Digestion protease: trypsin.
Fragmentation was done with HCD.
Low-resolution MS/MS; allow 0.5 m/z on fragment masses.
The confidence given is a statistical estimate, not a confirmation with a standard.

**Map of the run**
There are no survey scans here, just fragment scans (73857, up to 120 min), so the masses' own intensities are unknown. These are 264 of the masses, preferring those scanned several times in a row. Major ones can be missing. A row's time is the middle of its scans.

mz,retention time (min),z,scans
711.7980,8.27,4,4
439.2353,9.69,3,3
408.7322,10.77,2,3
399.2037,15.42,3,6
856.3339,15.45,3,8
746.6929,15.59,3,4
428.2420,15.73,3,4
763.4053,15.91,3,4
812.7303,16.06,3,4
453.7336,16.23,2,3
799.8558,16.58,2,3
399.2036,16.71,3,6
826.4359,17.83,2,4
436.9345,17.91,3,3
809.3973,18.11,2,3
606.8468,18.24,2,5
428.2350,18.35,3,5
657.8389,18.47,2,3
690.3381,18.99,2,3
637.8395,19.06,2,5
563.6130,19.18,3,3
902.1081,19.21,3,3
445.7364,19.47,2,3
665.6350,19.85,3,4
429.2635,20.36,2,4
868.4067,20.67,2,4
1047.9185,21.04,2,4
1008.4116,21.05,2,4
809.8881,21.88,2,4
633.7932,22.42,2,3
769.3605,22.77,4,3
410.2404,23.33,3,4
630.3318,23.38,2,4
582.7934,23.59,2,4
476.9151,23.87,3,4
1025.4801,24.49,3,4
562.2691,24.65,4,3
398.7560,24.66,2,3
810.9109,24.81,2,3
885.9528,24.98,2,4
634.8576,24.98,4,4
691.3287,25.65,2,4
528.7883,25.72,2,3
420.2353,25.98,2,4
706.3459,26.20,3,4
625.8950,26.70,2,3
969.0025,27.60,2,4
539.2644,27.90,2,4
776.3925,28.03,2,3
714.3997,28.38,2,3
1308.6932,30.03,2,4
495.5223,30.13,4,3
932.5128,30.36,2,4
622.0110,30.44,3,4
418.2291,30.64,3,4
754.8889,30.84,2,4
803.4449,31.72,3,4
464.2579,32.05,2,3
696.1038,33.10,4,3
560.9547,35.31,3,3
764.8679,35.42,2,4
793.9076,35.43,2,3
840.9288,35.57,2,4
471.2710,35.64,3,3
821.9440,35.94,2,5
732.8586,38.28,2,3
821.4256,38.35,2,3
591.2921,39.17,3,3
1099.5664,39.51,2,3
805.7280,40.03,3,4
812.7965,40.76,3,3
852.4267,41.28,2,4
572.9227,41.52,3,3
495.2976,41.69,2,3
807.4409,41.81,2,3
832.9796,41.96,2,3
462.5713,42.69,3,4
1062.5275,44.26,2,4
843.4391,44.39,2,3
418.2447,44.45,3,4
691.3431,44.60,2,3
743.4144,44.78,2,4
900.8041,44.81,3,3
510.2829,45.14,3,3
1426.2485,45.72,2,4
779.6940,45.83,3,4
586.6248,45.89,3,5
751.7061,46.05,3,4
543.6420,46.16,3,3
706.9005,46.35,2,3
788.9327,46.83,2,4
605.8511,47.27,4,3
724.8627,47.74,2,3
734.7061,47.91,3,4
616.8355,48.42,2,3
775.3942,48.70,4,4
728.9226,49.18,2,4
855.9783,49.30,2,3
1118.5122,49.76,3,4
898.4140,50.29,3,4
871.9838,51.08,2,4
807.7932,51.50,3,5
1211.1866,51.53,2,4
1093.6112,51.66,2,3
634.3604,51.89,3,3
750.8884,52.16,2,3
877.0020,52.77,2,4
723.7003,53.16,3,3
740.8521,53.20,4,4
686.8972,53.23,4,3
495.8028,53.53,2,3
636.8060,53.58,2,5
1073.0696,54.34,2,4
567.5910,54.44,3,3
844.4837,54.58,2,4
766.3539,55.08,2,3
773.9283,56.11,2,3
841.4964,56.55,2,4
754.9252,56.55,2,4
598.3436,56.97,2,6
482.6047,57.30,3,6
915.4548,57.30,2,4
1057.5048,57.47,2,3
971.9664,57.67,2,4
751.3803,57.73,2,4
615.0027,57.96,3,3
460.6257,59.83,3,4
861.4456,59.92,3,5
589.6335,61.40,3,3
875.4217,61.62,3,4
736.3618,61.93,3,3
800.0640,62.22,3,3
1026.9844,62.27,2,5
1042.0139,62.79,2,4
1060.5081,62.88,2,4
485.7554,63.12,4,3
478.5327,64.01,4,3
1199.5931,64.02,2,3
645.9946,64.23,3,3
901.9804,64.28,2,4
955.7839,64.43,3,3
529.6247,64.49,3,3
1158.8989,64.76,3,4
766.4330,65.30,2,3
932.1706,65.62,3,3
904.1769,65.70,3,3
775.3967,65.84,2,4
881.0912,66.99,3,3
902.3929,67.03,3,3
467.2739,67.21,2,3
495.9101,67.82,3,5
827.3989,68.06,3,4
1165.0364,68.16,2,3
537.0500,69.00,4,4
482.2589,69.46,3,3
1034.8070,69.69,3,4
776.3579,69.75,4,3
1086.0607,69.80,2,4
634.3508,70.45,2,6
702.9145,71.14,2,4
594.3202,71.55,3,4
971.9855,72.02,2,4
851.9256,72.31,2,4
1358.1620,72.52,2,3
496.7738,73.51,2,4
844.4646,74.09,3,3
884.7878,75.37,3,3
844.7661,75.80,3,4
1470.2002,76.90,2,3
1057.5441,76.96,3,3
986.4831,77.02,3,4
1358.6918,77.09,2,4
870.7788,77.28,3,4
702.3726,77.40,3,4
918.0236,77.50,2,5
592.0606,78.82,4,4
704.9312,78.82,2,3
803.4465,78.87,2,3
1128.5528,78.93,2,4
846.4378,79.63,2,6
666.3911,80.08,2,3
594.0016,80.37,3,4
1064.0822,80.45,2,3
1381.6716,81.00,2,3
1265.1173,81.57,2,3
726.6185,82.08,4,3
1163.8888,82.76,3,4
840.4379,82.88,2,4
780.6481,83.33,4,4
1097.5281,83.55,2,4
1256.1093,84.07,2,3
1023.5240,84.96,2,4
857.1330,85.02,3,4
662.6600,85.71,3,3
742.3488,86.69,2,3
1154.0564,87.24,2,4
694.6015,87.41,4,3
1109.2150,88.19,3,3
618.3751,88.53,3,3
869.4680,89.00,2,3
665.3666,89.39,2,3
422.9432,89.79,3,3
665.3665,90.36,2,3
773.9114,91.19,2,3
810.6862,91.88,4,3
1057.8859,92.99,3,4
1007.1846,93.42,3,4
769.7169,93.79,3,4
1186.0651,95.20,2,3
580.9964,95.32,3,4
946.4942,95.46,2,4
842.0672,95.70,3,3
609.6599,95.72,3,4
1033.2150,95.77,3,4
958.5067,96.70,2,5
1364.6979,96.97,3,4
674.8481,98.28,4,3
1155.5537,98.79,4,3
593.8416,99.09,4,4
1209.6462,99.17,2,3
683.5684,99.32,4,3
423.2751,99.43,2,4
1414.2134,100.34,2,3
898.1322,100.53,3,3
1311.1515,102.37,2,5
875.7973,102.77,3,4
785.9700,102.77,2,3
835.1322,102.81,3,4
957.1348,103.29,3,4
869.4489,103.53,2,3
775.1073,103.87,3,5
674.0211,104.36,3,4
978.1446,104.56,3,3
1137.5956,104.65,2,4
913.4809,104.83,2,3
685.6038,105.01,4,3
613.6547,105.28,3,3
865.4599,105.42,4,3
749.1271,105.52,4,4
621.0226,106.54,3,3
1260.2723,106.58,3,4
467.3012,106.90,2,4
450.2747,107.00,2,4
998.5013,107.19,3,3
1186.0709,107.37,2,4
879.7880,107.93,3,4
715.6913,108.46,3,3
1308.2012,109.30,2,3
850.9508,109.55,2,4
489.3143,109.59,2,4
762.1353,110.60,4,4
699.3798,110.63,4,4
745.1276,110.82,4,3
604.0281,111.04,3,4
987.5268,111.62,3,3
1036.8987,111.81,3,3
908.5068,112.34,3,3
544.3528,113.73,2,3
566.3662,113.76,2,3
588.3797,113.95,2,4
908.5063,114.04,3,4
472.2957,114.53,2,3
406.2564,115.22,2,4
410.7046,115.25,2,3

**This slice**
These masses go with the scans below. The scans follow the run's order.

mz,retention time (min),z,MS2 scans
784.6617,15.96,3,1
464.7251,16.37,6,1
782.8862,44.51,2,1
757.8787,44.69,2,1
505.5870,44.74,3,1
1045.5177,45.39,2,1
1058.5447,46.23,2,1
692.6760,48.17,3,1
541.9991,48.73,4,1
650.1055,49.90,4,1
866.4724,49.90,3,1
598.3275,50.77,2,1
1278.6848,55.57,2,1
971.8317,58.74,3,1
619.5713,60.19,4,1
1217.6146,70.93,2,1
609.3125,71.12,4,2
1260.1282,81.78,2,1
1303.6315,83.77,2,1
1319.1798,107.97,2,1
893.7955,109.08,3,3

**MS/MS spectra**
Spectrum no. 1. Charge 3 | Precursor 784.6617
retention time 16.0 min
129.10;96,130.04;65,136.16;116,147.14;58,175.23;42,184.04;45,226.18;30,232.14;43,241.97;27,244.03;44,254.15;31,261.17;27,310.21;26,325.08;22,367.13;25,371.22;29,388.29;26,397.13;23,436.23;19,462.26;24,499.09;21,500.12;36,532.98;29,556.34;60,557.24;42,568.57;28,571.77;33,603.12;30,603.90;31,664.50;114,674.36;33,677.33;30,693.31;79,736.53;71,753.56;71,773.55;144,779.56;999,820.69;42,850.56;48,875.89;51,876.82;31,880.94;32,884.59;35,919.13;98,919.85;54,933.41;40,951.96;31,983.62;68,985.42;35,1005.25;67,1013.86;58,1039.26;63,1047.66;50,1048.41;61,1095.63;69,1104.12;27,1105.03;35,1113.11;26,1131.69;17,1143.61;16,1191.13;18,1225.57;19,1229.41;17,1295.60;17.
Annotation: y1 (147.14), y2 (310.21), y3 (367.13), y9^2 (556.34), y11^2 (664.50), y14^2 (850.56), y15^2 (919.13), y16^2 (983.62), y17^2 (1047.66), b14^2 (884.59), y1-18 (129.10), immonium Y (136.16)
Proposed sequence: [-17.0265]-QM[+15.9949]QEHEQDSELREQMSGYK - fairly high

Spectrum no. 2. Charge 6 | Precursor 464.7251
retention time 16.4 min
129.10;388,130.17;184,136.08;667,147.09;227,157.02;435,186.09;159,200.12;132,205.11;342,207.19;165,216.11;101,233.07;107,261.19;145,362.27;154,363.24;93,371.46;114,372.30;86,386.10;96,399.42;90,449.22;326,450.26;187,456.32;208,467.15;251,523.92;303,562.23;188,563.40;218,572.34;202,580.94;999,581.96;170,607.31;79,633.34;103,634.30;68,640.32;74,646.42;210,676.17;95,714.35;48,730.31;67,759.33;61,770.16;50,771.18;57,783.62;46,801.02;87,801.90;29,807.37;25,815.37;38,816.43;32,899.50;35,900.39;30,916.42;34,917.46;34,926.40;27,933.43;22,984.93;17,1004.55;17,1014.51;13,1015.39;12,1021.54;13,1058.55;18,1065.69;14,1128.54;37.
Annotation: y1 (147.09), y3 (261.19), y4 (362.27), y5 (449.22), y6 (562.23), y9 (899.50), y10 (1014.51), y11 (1128.54), y13^3 (456.32), y15^2 (801.02), y1-18 (129.10), y2-18 (186.09), b2-18 (233.07), b6 or y12^2 (633.34), immonium Y (136.08)
Proposed sequence: YSAHSSHVTNVSFTHNDSHLISTGGK - fairly high

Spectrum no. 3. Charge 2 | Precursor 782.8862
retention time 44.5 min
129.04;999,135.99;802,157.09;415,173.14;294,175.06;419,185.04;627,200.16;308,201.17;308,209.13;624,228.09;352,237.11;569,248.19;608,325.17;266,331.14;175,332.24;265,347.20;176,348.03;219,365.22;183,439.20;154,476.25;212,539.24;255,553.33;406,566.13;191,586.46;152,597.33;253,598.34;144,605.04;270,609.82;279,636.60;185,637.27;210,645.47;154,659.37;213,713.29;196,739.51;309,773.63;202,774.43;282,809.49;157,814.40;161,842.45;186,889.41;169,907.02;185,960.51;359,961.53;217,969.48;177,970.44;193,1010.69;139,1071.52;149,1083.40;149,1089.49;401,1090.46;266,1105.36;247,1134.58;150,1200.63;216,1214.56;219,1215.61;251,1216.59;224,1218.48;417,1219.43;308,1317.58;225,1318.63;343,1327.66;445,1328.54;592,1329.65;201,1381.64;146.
Annotation: y2 (248.19), y3 (347.20), y5 (597.33), y8 (960.51), y9 (1089.49), y12^2 (739.51), b2 (185.04), b3 (348.03), b4 (476.25), b9 (1105.36), b9^2 (553.33), b10 (1218.48), b11 (1317.58), b11^2 (659.37), y9-18 (1071.52), a2 (157.09), y10-17 or b10-18 (1200.63), prec-18^2 (773.63), immonium Y (135.99), y8+i (961.53), y9+i (1090.46), b10+i (1219.43)
Proposed sequence: SPYQEFTDHLVKT - high

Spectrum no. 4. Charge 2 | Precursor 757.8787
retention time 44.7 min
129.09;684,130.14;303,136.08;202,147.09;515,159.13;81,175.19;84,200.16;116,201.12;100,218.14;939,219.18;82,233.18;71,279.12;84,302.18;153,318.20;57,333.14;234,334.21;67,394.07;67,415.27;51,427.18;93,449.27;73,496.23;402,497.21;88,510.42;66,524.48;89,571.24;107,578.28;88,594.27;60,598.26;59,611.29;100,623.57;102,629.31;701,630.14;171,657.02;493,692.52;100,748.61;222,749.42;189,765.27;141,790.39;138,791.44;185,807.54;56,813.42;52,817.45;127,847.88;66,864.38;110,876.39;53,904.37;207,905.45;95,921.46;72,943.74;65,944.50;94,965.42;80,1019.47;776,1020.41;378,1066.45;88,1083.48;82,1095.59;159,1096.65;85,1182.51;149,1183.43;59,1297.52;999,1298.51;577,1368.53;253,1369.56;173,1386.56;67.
Annotation: y1 (147.09), y2 (218.14), y3 (333.14), y4 (496.23), y8 (944.50), y11^2 (657.02), b3 (302.18), b4 (415.27), b5 (571.24), b7 (791.44), b8 (904.37), b9 (1019.47), b9^2 (510.42), b10 (1182.51), b11 (1297.52), b12 (1368.53), y1-18 (129.09), y2-18 (200.16), y5-17 (594.27), y9-17 (1083.48), y10-18^2 (598.26), a8 (876.39), y5 or b6-17 (611.29), immonium Y (136.08), y4+i (497.21), b8+i (905.45), b9+i (1020.41), b10+i (1183.43), b11+i (1298.51), b12+i (1369.56)
Proposed sequence: SDVLRGYLDYDAK - high

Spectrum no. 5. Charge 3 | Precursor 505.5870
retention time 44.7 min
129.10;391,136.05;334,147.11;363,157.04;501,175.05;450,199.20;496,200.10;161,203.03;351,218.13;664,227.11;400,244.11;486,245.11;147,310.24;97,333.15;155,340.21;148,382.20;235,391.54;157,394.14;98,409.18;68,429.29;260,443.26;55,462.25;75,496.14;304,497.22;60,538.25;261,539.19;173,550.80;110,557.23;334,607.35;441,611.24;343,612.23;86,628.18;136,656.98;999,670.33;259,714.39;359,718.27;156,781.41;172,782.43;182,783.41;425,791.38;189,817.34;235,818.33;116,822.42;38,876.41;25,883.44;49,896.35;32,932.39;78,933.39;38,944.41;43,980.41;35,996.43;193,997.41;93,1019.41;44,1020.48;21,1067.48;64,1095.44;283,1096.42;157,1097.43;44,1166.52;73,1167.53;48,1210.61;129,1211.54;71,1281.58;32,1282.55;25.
Same neutral mass as scan 4, in a different charge state and at about the same time. Shared peaks include scan 4's b7, b9, y1, y2, y3, y4, y8 and y11^2.
Annotation: y1 (147.11), y2 (218.13), y3 (333.15), y4 (496.14), y5 (611.24), y8 (944.41), y9^2 (550.80), y10^2 (607.35), y11^2 (656.98), y12^2 (714.39), b2 (203.03), b6 (628.18), b7 (791.38), b9 (1019.41), y1-18 (129.10), a2 (175.05), immonium Y (136.05), y4+i (497.22), y5+i (612.23), b9+i (1020.48)
Proposed sequence: SDVLRGYLDYDAK - high

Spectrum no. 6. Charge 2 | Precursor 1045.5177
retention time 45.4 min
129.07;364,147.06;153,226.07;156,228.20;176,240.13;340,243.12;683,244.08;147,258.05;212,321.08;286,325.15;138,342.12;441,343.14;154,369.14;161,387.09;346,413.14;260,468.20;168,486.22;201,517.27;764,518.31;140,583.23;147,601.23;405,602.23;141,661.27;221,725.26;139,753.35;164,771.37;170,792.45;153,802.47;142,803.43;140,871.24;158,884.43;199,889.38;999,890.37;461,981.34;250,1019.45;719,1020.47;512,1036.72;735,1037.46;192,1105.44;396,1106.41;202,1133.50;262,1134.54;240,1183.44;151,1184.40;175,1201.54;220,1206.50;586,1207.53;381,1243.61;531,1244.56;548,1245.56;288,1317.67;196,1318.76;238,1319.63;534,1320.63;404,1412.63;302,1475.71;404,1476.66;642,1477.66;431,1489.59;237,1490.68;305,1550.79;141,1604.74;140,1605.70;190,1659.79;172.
Annotation: no assignments
Proposed sequence: no confident match

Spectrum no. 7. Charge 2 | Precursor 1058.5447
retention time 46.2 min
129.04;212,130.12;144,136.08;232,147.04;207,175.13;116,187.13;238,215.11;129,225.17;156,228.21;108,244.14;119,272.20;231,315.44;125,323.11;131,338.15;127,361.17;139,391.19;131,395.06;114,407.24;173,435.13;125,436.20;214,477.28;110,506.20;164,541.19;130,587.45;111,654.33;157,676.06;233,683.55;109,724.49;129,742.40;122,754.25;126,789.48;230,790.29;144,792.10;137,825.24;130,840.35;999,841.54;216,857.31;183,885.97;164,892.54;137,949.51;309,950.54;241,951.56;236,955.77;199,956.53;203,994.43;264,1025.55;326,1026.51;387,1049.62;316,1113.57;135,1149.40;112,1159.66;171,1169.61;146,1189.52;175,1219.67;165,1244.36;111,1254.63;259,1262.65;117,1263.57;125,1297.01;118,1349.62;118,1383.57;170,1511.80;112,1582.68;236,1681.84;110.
Annotation: y1 (147.04), y3 (361.17), y6 (724.49), y11 (1254.63), y12 (1383.57), y13 (1511.80), y14 (1582.68), y14^2 (792.10), y15 (1681.84), b2 (215.11), b3 (272.20), b4 (435.13), y1-18 (129.04), b6-18 (587.45), a2 (187.13), a3 (244.14), a4 (407.24), a5 (506.20), prec-18^2 (1049.62), immonium Y (136.08)
Proposed sequence: TLGYVAQEGESEKYSLTLK - high

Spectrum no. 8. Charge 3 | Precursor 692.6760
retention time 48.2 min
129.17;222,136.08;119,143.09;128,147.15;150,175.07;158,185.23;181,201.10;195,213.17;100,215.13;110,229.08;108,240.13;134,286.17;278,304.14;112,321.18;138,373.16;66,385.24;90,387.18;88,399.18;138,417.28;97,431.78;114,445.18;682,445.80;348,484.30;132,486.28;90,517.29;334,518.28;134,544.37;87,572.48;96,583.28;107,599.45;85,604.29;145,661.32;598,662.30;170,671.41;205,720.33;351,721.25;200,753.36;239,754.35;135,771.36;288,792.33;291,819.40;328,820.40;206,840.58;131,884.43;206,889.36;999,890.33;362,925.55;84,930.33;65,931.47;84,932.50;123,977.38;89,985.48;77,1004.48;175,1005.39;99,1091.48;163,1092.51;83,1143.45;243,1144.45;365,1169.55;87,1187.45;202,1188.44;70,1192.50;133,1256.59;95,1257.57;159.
Annotation: y1 (147.15), y3 (321.18), y5 (517.29), y6 (604.29), y7 (661.32), y8 (792.33), y9 (889.36), y9^2 (445.18), y10 (1004.48), y11 (1091.48), y12 (1192.50), b3 (387.18), b4 (486.28), b7 (771.36), b8 (884.43), b9 (985.48), b11 (1187.45), y3-17 (304.14), b2-18 (240.13), b5-18 (583.28), b7-18 (753.36), b11-18 (1169.55), y5+i (518.28), y7+i (662.30), y9+i (890.33), y10+i (1005.39), y11+i (1092.51), b11+i (1188.44)
Proposed sequence: EKEVDGLLTSDPMGSPVSSK - high

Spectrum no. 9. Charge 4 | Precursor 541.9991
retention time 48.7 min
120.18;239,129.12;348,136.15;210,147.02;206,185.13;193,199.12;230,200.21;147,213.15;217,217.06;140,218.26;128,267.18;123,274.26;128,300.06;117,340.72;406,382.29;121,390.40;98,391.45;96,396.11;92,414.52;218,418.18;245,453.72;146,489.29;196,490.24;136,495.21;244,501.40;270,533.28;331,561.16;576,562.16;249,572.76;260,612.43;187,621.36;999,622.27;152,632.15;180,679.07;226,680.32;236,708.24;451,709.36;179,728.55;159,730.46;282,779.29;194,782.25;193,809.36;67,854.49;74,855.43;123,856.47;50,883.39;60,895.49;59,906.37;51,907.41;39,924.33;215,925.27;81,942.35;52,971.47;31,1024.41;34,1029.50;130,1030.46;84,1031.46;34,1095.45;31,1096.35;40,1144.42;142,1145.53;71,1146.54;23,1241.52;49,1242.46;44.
Annotation: y1 (147.02), y4 (495.21), y5 (632.15), y6 (779.29), y6^2 (390.40), y7 (942.35), y8 (1029.50), y9 (1144.42), y9^2 (572.76), y9^3 (382.29), y10 (1241.52), y10^2 (621.36), y10^3 (414.52), y11^2 (679.07), b3^2 (217.06), b5 (561.16), b6 (708.24), b7 (809.36), b8 (924.33), y1-18 (129.12), b8-18 (906.37), a5 (533.28), b11^2 or y10-18^2 (612.43), b5+i (562.16), b6+i (709.36), b8+i (925.27), y8+i (1030.46), y9+i (1145.53), y10+i (1242.46)
Proposed sequence: FREGAFTDPDSYFHNYAK - high

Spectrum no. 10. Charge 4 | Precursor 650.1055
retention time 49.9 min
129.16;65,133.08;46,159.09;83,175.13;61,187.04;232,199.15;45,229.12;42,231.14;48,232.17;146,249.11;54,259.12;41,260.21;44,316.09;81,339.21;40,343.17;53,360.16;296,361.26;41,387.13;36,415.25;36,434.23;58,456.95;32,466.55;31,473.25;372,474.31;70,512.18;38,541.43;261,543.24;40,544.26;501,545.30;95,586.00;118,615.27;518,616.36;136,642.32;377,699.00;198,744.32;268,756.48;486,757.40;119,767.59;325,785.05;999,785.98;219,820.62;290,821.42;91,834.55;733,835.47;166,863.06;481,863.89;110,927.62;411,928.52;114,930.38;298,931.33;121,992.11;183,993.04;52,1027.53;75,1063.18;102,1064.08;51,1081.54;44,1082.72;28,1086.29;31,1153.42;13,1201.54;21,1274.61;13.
Annotation: no assignments
Proposed sequence: unknown

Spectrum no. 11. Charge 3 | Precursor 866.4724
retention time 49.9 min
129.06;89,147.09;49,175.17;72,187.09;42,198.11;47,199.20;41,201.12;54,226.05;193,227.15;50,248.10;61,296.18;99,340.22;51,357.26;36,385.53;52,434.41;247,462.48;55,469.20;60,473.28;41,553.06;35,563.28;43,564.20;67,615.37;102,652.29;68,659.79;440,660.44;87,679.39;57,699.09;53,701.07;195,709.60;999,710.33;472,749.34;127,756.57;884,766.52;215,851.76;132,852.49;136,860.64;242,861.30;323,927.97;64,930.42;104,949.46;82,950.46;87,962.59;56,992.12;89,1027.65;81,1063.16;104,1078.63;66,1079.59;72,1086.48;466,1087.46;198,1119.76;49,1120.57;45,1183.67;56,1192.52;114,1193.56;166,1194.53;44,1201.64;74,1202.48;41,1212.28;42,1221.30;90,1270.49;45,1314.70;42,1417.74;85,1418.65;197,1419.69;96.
Annotation: no assignments
Proposed sequence: no confident match

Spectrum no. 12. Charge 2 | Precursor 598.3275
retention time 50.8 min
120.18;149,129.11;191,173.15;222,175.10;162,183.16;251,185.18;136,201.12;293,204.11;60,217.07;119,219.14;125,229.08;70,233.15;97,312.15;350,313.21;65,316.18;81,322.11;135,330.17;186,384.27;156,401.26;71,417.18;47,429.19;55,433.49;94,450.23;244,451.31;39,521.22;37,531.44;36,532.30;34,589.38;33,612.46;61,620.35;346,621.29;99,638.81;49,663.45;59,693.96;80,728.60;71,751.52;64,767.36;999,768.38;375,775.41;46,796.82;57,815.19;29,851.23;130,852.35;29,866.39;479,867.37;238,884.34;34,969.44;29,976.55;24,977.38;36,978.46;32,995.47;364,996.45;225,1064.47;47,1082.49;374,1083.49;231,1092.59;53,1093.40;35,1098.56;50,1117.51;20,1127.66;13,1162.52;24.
Annotation: y1 (175.10), y2 (322.11), y3 (450.23), y4 (620.35), y5 (767.36), y5^2 (384.27), y6 (866.39), y7 (995.47), y8 (1082.49), b2 (201.12), b3 (330.17), b4 (429.19), y7-18 (977.38), y8-18 (1064.47), b2-18 (183.16), b3-18 (312.15), a2 (173.15), a4 (401.26), prec-18^2 (589.38), immonium F (120.18), y3+i (451.31), y4+i (621.29), y5+i (768.38), y6+i (867.37), y7+i (996.45), y8+i (1083.49)
Proposed sequence: LSEVFK[+42.0106]QFR - fairly high

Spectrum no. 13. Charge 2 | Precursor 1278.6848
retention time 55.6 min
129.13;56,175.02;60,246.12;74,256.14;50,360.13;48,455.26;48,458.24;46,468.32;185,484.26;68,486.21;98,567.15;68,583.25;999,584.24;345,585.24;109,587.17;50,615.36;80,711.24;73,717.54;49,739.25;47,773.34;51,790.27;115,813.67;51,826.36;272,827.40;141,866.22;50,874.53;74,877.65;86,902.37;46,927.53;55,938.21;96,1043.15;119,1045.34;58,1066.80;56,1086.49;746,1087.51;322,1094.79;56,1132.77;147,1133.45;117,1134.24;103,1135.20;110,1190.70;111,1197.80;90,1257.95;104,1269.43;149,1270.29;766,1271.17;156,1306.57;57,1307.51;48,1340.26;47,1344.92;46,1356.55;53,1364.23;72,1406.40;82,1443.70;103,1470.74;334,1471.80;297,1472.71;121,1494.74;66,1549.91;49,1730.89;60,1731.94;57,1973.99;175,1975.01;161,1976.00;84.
Annotation: y1 (175.02), y3 (360.13), y6 (615.36), y11 (1086.49), y17 (1730.89), y19 (1973.99), b2 (256.14), b4 (468.32), b5 (583.25), b6 (711.24), b7 (826.36), b8 (927.53), b13 (1470.74), y4-18 (455.26), a1 (129.13), prec-18^2 (1269.43), b5+i (584.24), b7+i (827.40), y11+i (1087.51), b13+i (1471.80), y17+i (1731.94), y19+i (1975.01)
Proposed sequence: RVVIN[+0.9840]KDTTTIIDGVGEEAAIQGR - fairly high

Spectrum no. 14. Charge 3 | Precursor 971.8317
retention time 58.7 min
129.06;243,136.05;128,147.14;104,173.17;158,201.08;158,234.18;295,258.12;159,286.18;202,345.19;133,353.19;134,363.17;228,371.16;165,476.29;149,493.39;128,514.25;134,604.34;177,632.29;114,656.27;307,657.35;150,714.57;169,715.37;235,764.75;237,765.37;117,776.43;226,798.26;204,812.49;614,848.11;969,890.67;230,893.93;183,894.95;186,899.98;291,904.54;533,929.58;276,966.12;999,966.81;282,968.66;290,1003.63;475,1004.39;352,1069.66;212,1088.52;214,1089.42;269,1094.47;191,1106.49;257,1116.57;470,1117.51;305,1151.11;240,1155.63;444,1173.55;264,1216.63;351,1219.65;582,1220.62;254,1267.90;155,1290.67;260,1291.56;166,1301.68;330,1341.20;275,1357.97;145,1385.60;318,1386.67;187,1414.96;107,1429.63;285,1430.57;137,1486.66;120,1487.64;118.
Annotation: y1 (147.14), y2 (234.18), y3 (363.17), y4 (476.29), y5 (604.34), y7 (776.43), y10 (1106.49), y11 (1219.65), y12 (1290.67), y13^2 (714.57), y14^2 (765.37), b2^2 (136.05), b6 (656.27), b9 (1003.63), b10 (1116.57), b11 (1173.55), b13 (1385.60), b14 (1486.66), b15^2 (812.49), b16^2 (848.11), b17^2 (904.54), b18^2 (968.66), b20^2 (1069.66), y3-18 (345.19), y10-18 (1088.52), a1 or y1-18 (129.06), b22^2 or b11-18 (1155.63), prec-18^3 (966.12), b6+i (657.35), b10+i (1117.51), y11+i (1220.62), y12+i (1291.56), b13+i (1386.67), b14+i (1487.64)
Proposed sequence: RLAAEDVTFIGPDTHAIQAMGDKIESK - high

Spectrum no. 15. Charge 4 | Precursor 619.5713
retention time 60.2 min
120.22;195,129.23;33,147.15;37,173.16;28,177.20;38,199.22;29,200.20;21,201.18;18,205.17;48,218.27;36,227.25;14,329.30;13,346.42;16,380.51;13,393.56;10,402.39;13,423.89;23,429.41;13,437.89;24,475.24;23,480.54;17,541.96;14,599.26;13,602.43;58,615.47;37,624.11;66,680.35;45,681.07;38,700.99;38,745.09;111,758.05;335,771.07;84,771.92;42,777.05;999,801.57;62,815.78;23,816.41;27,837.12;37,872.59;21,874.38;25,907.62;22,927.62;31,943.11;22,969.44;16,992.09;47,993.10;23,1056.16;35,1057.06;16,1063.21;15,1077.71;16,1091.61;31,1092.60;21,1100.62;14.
Annotation: no assignments
Proposed sequence: none found

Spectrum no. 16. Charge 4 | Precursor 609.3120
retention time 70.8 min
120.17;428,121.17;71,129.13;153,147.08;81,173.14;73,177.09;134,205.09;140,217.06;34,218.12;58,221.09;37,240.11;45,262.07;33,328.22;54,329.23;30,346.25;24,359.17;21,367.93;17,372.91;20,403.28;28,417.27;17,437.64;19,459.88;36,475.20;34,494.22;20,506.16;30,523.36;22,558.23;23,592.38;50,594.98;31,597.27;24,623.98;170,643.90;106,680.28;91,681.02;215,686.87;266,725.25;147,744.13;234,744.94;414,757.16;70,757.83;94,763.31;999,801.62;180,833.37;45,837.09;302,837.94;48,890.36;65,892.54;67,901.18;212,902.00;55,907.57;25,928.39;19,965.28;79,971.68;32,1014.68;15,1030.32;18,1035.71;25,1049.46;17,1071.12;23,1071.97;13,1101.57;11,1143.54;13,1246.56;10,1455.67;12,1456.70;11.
Annotation: y1 (147.08), y2 (218.12), y3 (346.25), y4 (475.20), y10 (1246.56), y10^2 (623.98), y11^2 (680.28), y12^2 (744.94), y13^2 (801.62), y14^2 (837.09), y15^2 (901.18), y16^2 (965.28), y17^3 (686.87), y18^3 (725.25), y20^3 (763.31), b2 (205.09), b3 (262.07), b5 (506.16), b8 (833.37), b11^2 (594.98), y1-18 (129.13), y3-18 (328.22), b4-18 (359.17), b17-18^2 (971.68), a2 (177.09), y19^3 or b7-18 (744.13), immonium F (120.17)
Proposed sequence: FGGN[+0.9840]EKQALELPRELFEEQAK - fairly high or FGGNEKQ[+0.9840]ALELPRELFEEQAK - very low
The fragments leave the site open.

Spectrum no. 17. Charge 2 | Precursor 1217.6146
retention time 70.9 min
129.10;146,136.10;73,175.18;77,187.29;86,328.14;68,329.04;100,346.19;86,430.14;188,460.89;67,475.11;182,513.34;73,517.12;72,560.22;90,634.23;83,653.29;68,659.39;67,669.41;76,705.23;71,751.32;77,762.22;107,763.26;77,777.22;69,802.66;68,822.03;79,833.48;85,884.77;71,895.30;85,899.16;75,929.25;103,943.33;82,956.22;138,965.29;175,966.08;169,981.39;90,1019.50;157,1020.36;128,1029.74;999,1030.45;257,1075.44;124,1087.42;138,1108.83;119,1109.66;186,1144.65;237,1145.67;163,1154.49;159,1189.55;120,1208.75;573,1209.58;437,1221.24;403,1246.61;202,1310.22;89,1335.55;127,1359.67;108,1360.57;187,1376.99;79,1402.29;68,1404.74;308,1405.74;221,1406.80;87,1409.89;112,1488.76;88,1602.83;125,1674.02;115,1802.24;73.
The same neutral mass as scan 16, in a different charge state and at about the same time. Shared peaks include scan 16's b8, y3, y4, y10 and y16^2.
Annotation: y3 (346.19), y4 (475.11), y6 (751.32), y10 (1246.61), y11 (1359.67), y12 (1488.76), y16^2 (965.29), y17^2 (1029.74), y18^2 (1087.42), b6 (634.23), b7 (762.22), b8 (833.48), b10 (1075.44), y1-18 (129.10), y3-18 (328.14), y3-17 (329.04), b9-17 (929.25), prec-18^2 (1208.75)
Proposed sequence: FGGN[+0.9840]EKQALELPRELFEEQAK - medium or FGGNEKQ[+0.9840]ALELPRELFEEQAK - very low
The fragments leave the site open.

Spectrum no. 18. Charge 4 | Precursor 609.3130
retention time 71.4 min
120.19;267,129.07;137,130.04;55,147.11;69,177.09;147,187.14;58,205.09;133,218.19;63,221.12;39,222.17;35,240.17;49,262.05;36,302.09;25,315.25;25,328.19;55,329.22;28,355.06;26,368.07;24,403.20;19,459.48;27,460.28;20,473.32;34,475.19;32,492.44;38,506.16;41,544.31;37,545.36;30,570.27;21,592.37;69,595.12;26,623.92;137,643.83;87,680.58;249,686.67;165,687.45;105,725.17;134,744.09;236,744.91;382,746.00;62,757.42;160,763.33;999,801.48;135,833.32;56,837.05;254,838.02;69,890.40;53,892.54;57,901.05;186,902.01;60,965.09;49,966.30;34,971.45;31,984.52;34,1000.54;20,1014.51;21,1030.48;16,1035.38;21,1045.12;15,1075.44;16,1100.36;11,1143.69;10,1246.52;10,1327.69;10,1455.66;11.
The same precursor as scan 16. Recurring here: that scan's y11^2, y12^2, y13^2, y14^2, y15^2, y16^2, y17^3 and y18^3.
Annotation: y1 (147.11), y2 (218.19), y4 (475.19), y10 (1246.52), y10^2 (623.92), y11^2 (680.58), y12^2 (744.91), y13^2 (801.48), y14^2 (837.05), y15^2 (901.05), y16^2 (965.09), y17^3 (686.67), y18^3 (725.17), b2 (205.09), b3 (262.05), b5 (506.16), b8 (833.32), b10 (1075.44), y1-18 (129.07), y3-18 (328.19), b2-18 (187.14), b17-18^2 (971.45), a2 (177.09), y19^3 or b7-18 (744.09), y20^3 or b20^3 (763.33), immonium F (120.19)
Proposed sequence: FGGN[+0.9840]EKQALELPRELFEEQAK - fairly high

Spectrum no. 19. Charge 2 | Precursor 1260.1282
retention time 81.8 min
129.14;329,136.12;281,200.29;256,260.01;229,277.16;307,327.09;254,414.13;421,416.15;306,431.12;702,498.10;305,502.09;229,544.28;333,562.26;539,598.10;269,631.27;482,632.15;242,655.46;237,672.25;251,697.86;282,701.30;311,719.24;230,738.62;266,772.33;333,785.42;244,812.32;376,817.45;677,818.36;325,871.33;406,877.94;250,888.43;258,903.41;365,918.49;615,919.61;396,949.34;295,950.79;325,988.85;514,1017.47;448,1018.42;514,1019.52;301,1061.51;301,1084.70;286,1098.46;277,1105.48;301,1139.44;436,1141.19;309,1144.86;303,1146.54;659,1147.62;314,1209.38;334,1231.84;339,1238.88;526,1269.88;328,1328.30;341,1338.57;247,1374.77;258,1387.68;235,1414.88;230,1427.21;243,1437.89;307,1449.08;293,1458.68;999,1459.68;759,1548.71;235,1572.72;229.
Annotation: y4 (416.15), y6 (544.28), y7 (631.27), y9 (817.45), y10 (918.49), y11 (1017.47), y12 (1146.54), y14 (1387.68), y15 (1458.68), b2 (260.01), b3 (431.12), b4 (562.26), b8 (1061.51), y1-18 (129.14), b3-17 (414.13), b5-18 (672.25), y7+i (632.15), y9+i (818.36), y10+i (919.61), y12+i (1147.62), y15+i (1459.68)
Proposed sequence: MQK[+43.0058]MQEEIAQLEVTGESGAGLVK - fairly high

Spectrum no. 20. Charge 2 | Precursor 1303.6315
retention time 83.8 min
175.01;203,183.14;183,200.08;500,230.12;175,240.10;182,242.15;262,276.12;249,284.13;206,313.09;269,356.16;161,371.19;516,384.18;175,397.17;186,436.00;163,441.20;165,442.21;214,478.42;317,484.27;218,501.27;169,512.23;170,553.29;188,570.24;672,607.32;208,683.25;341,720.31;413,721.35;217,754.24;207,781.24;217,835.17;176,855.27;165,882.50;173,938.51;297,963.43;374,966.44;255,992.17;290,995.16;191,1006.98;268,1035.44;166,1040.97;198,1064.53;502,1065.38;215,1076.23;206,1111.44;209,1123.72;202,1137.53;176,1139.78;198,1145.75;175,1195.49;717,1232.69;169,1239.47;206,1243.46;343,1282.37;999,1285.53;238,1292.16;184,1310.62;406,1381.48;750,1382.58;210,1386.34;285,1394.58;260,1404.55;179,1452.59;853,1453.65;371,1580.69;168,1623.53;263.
Annotation: y1 (175.01), y2 (276.12), y5 (607.32), y6 (720.31), y9 (963.43), y10 (1064.53), y11 (1195.49), y12 (1310.62), y13 (1381.48), y14 (1452.59), b2 (200.08), b3 (313.09), b4 (441.20), b5 (570.24), b6 (683.25), b7 (754.24), b8 (882.50), b2-17 (183.14), b5-17 (553.29), b9-17 (966.44), b10-17 (1137.53), b13-17 (1394.58), y6+i (721.35), y10+i (1065.38), y13+i (1382.58), y14+i (1453.65)
Proposed sequence: AQLQEIAQTK[+43.0058]AADMTGADIEAMTR - fairly high

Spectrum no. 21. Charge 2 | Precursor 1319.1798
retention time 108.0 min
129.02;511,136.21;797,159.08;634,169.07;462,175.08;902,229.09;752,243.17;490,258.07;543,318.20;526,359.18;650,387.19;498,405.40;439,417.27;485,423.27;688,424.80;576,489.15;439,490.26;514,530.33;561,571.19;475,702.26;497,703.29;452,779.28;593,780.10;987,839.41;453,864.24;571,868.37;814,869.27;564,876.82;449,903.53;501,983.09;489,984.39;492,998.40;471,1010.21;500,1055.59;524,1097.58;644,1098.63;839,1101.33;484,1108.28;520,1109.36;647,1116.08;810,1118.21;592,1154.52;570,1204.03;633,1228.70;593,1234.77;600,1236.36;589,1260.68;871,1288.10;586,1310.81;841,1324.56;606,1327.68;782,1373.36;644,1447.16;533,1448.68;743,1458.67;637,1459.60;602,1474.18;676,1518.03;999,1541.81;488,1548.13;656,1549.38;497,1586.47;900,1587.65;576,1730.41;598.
Annotation: y1 (175.08), y3 (387.19), y7 (868.37), y9 (1097.58), y10 (1228.70), y11 (1327.68), y12 (1458.67), y19^2 (1108.28), b3 (423.27), b7 (839.41), immonium Y (136.21), immonium W (159.08), y7+i (869.27), y12+i (1459.60)
Proposed sequence: KFFPGYVLVQMVMNDASWHLVR - high

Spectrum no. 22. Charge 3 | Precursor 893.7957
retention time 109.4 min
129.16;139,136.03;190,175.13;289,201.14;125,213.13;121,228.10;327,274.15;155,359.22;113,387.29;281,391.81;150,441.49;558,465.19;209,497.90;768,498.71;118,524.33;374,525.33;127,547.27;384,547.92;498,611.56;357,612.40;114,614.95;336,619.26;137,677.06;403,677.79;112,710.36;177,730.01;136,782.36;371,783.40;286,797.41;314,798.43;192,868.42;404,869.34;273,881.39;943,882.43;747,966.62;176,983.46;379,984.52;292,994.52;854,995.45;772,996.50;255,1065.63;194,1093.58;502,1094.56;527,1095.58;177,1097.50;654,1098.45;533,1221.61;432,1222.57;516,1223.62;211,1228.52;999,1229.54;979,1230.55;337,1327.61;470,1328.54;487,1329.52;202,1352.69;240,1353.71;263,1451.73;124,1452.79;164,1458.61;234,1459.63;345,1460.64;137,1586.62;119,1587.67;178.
Annotation: y1 (175.13), y2 (274.15), y3 (387.29), y4 (524.33), y5 (710.36), y6 (797.41), y7 (868.42), y8 (983.46), y9 (1097.50), y10 (1228.52), y10^2 (614.95), y11 (1327.61), y12 (1458.61), y12^2 (730.01), y13 (1586.62), b3 (465.19), b5 (619.26), b6 (782.36), b6^2 (391.81), b7 (881.39), b7^2 (441.49), b8 (994.52), b8^2 (497.90), b9 (1093.58), b9^2 (547.27), b10 (1221.61), b10^2 (611.56), b11 (1352.69), b11^2 (677.06), b12 (1451.73), a9 (1065.63), immonium Y (136.03), y4+i (525.33), y6+i (798.43), y7+i (869.34), y8+i (984.52), y9+i (1098.45), y11+i (1328.54)
Proposed sequence: [+42.0106]-KFFPGYVLVQMVMNDASWHLVR - very low

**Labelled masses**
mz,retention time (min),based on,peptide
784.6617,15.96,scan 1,[-17.0265]-QM[+15.9949]QEHEQDSELREQMSGYK
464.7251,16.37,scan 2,YSAHSSHVTNVSFTHNDSHLISTGGK
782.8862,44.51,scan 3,SPYQEFTDHLVKT
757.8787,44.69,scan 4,SDVLRGYLDYDAK
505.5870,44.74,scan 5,SDVLRGYLDYDAK
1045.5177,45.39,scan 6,no label
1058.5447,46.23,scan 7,TLGYVAQEGESEKYSLTLK
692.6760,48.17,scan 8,EKEVDGLLTSDPMGSPVSSK
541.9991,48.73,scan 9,FREGAFTDPDSYFHNYAK
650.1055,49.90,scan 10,no label
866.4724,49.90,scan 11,no label
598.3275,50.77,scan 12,LSEVFK[+42.0106]QFR
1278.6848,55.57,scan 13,RVVIN[+0.9840]KDTTTIIDGVGEEAAIQGR
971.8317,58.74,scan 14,RLAAEDVTFIGPDTHAIQAMGDKIESK
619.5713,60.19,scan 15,no label
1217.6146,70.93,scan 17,FGGN[+0.9840]EKQALELPRELFEEQAK (site uncertain)
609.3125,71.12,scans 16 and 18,FGGN[+0.9840]EKQALELPRELFEEQAK
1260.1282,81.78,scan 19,MQK[+43.0058]MQEEIAQLEVTGESGAGLVK
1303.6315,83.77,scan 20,AQLQEIAQTK[+43.0058]AADMTGADIEAMTR
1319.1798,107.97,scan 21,KFFPGYVLVQMVMNDASWHLVR
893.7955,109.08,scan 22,[+42.0106]-KFFPGYVLVQMVMNDASWHLVR (only a guess)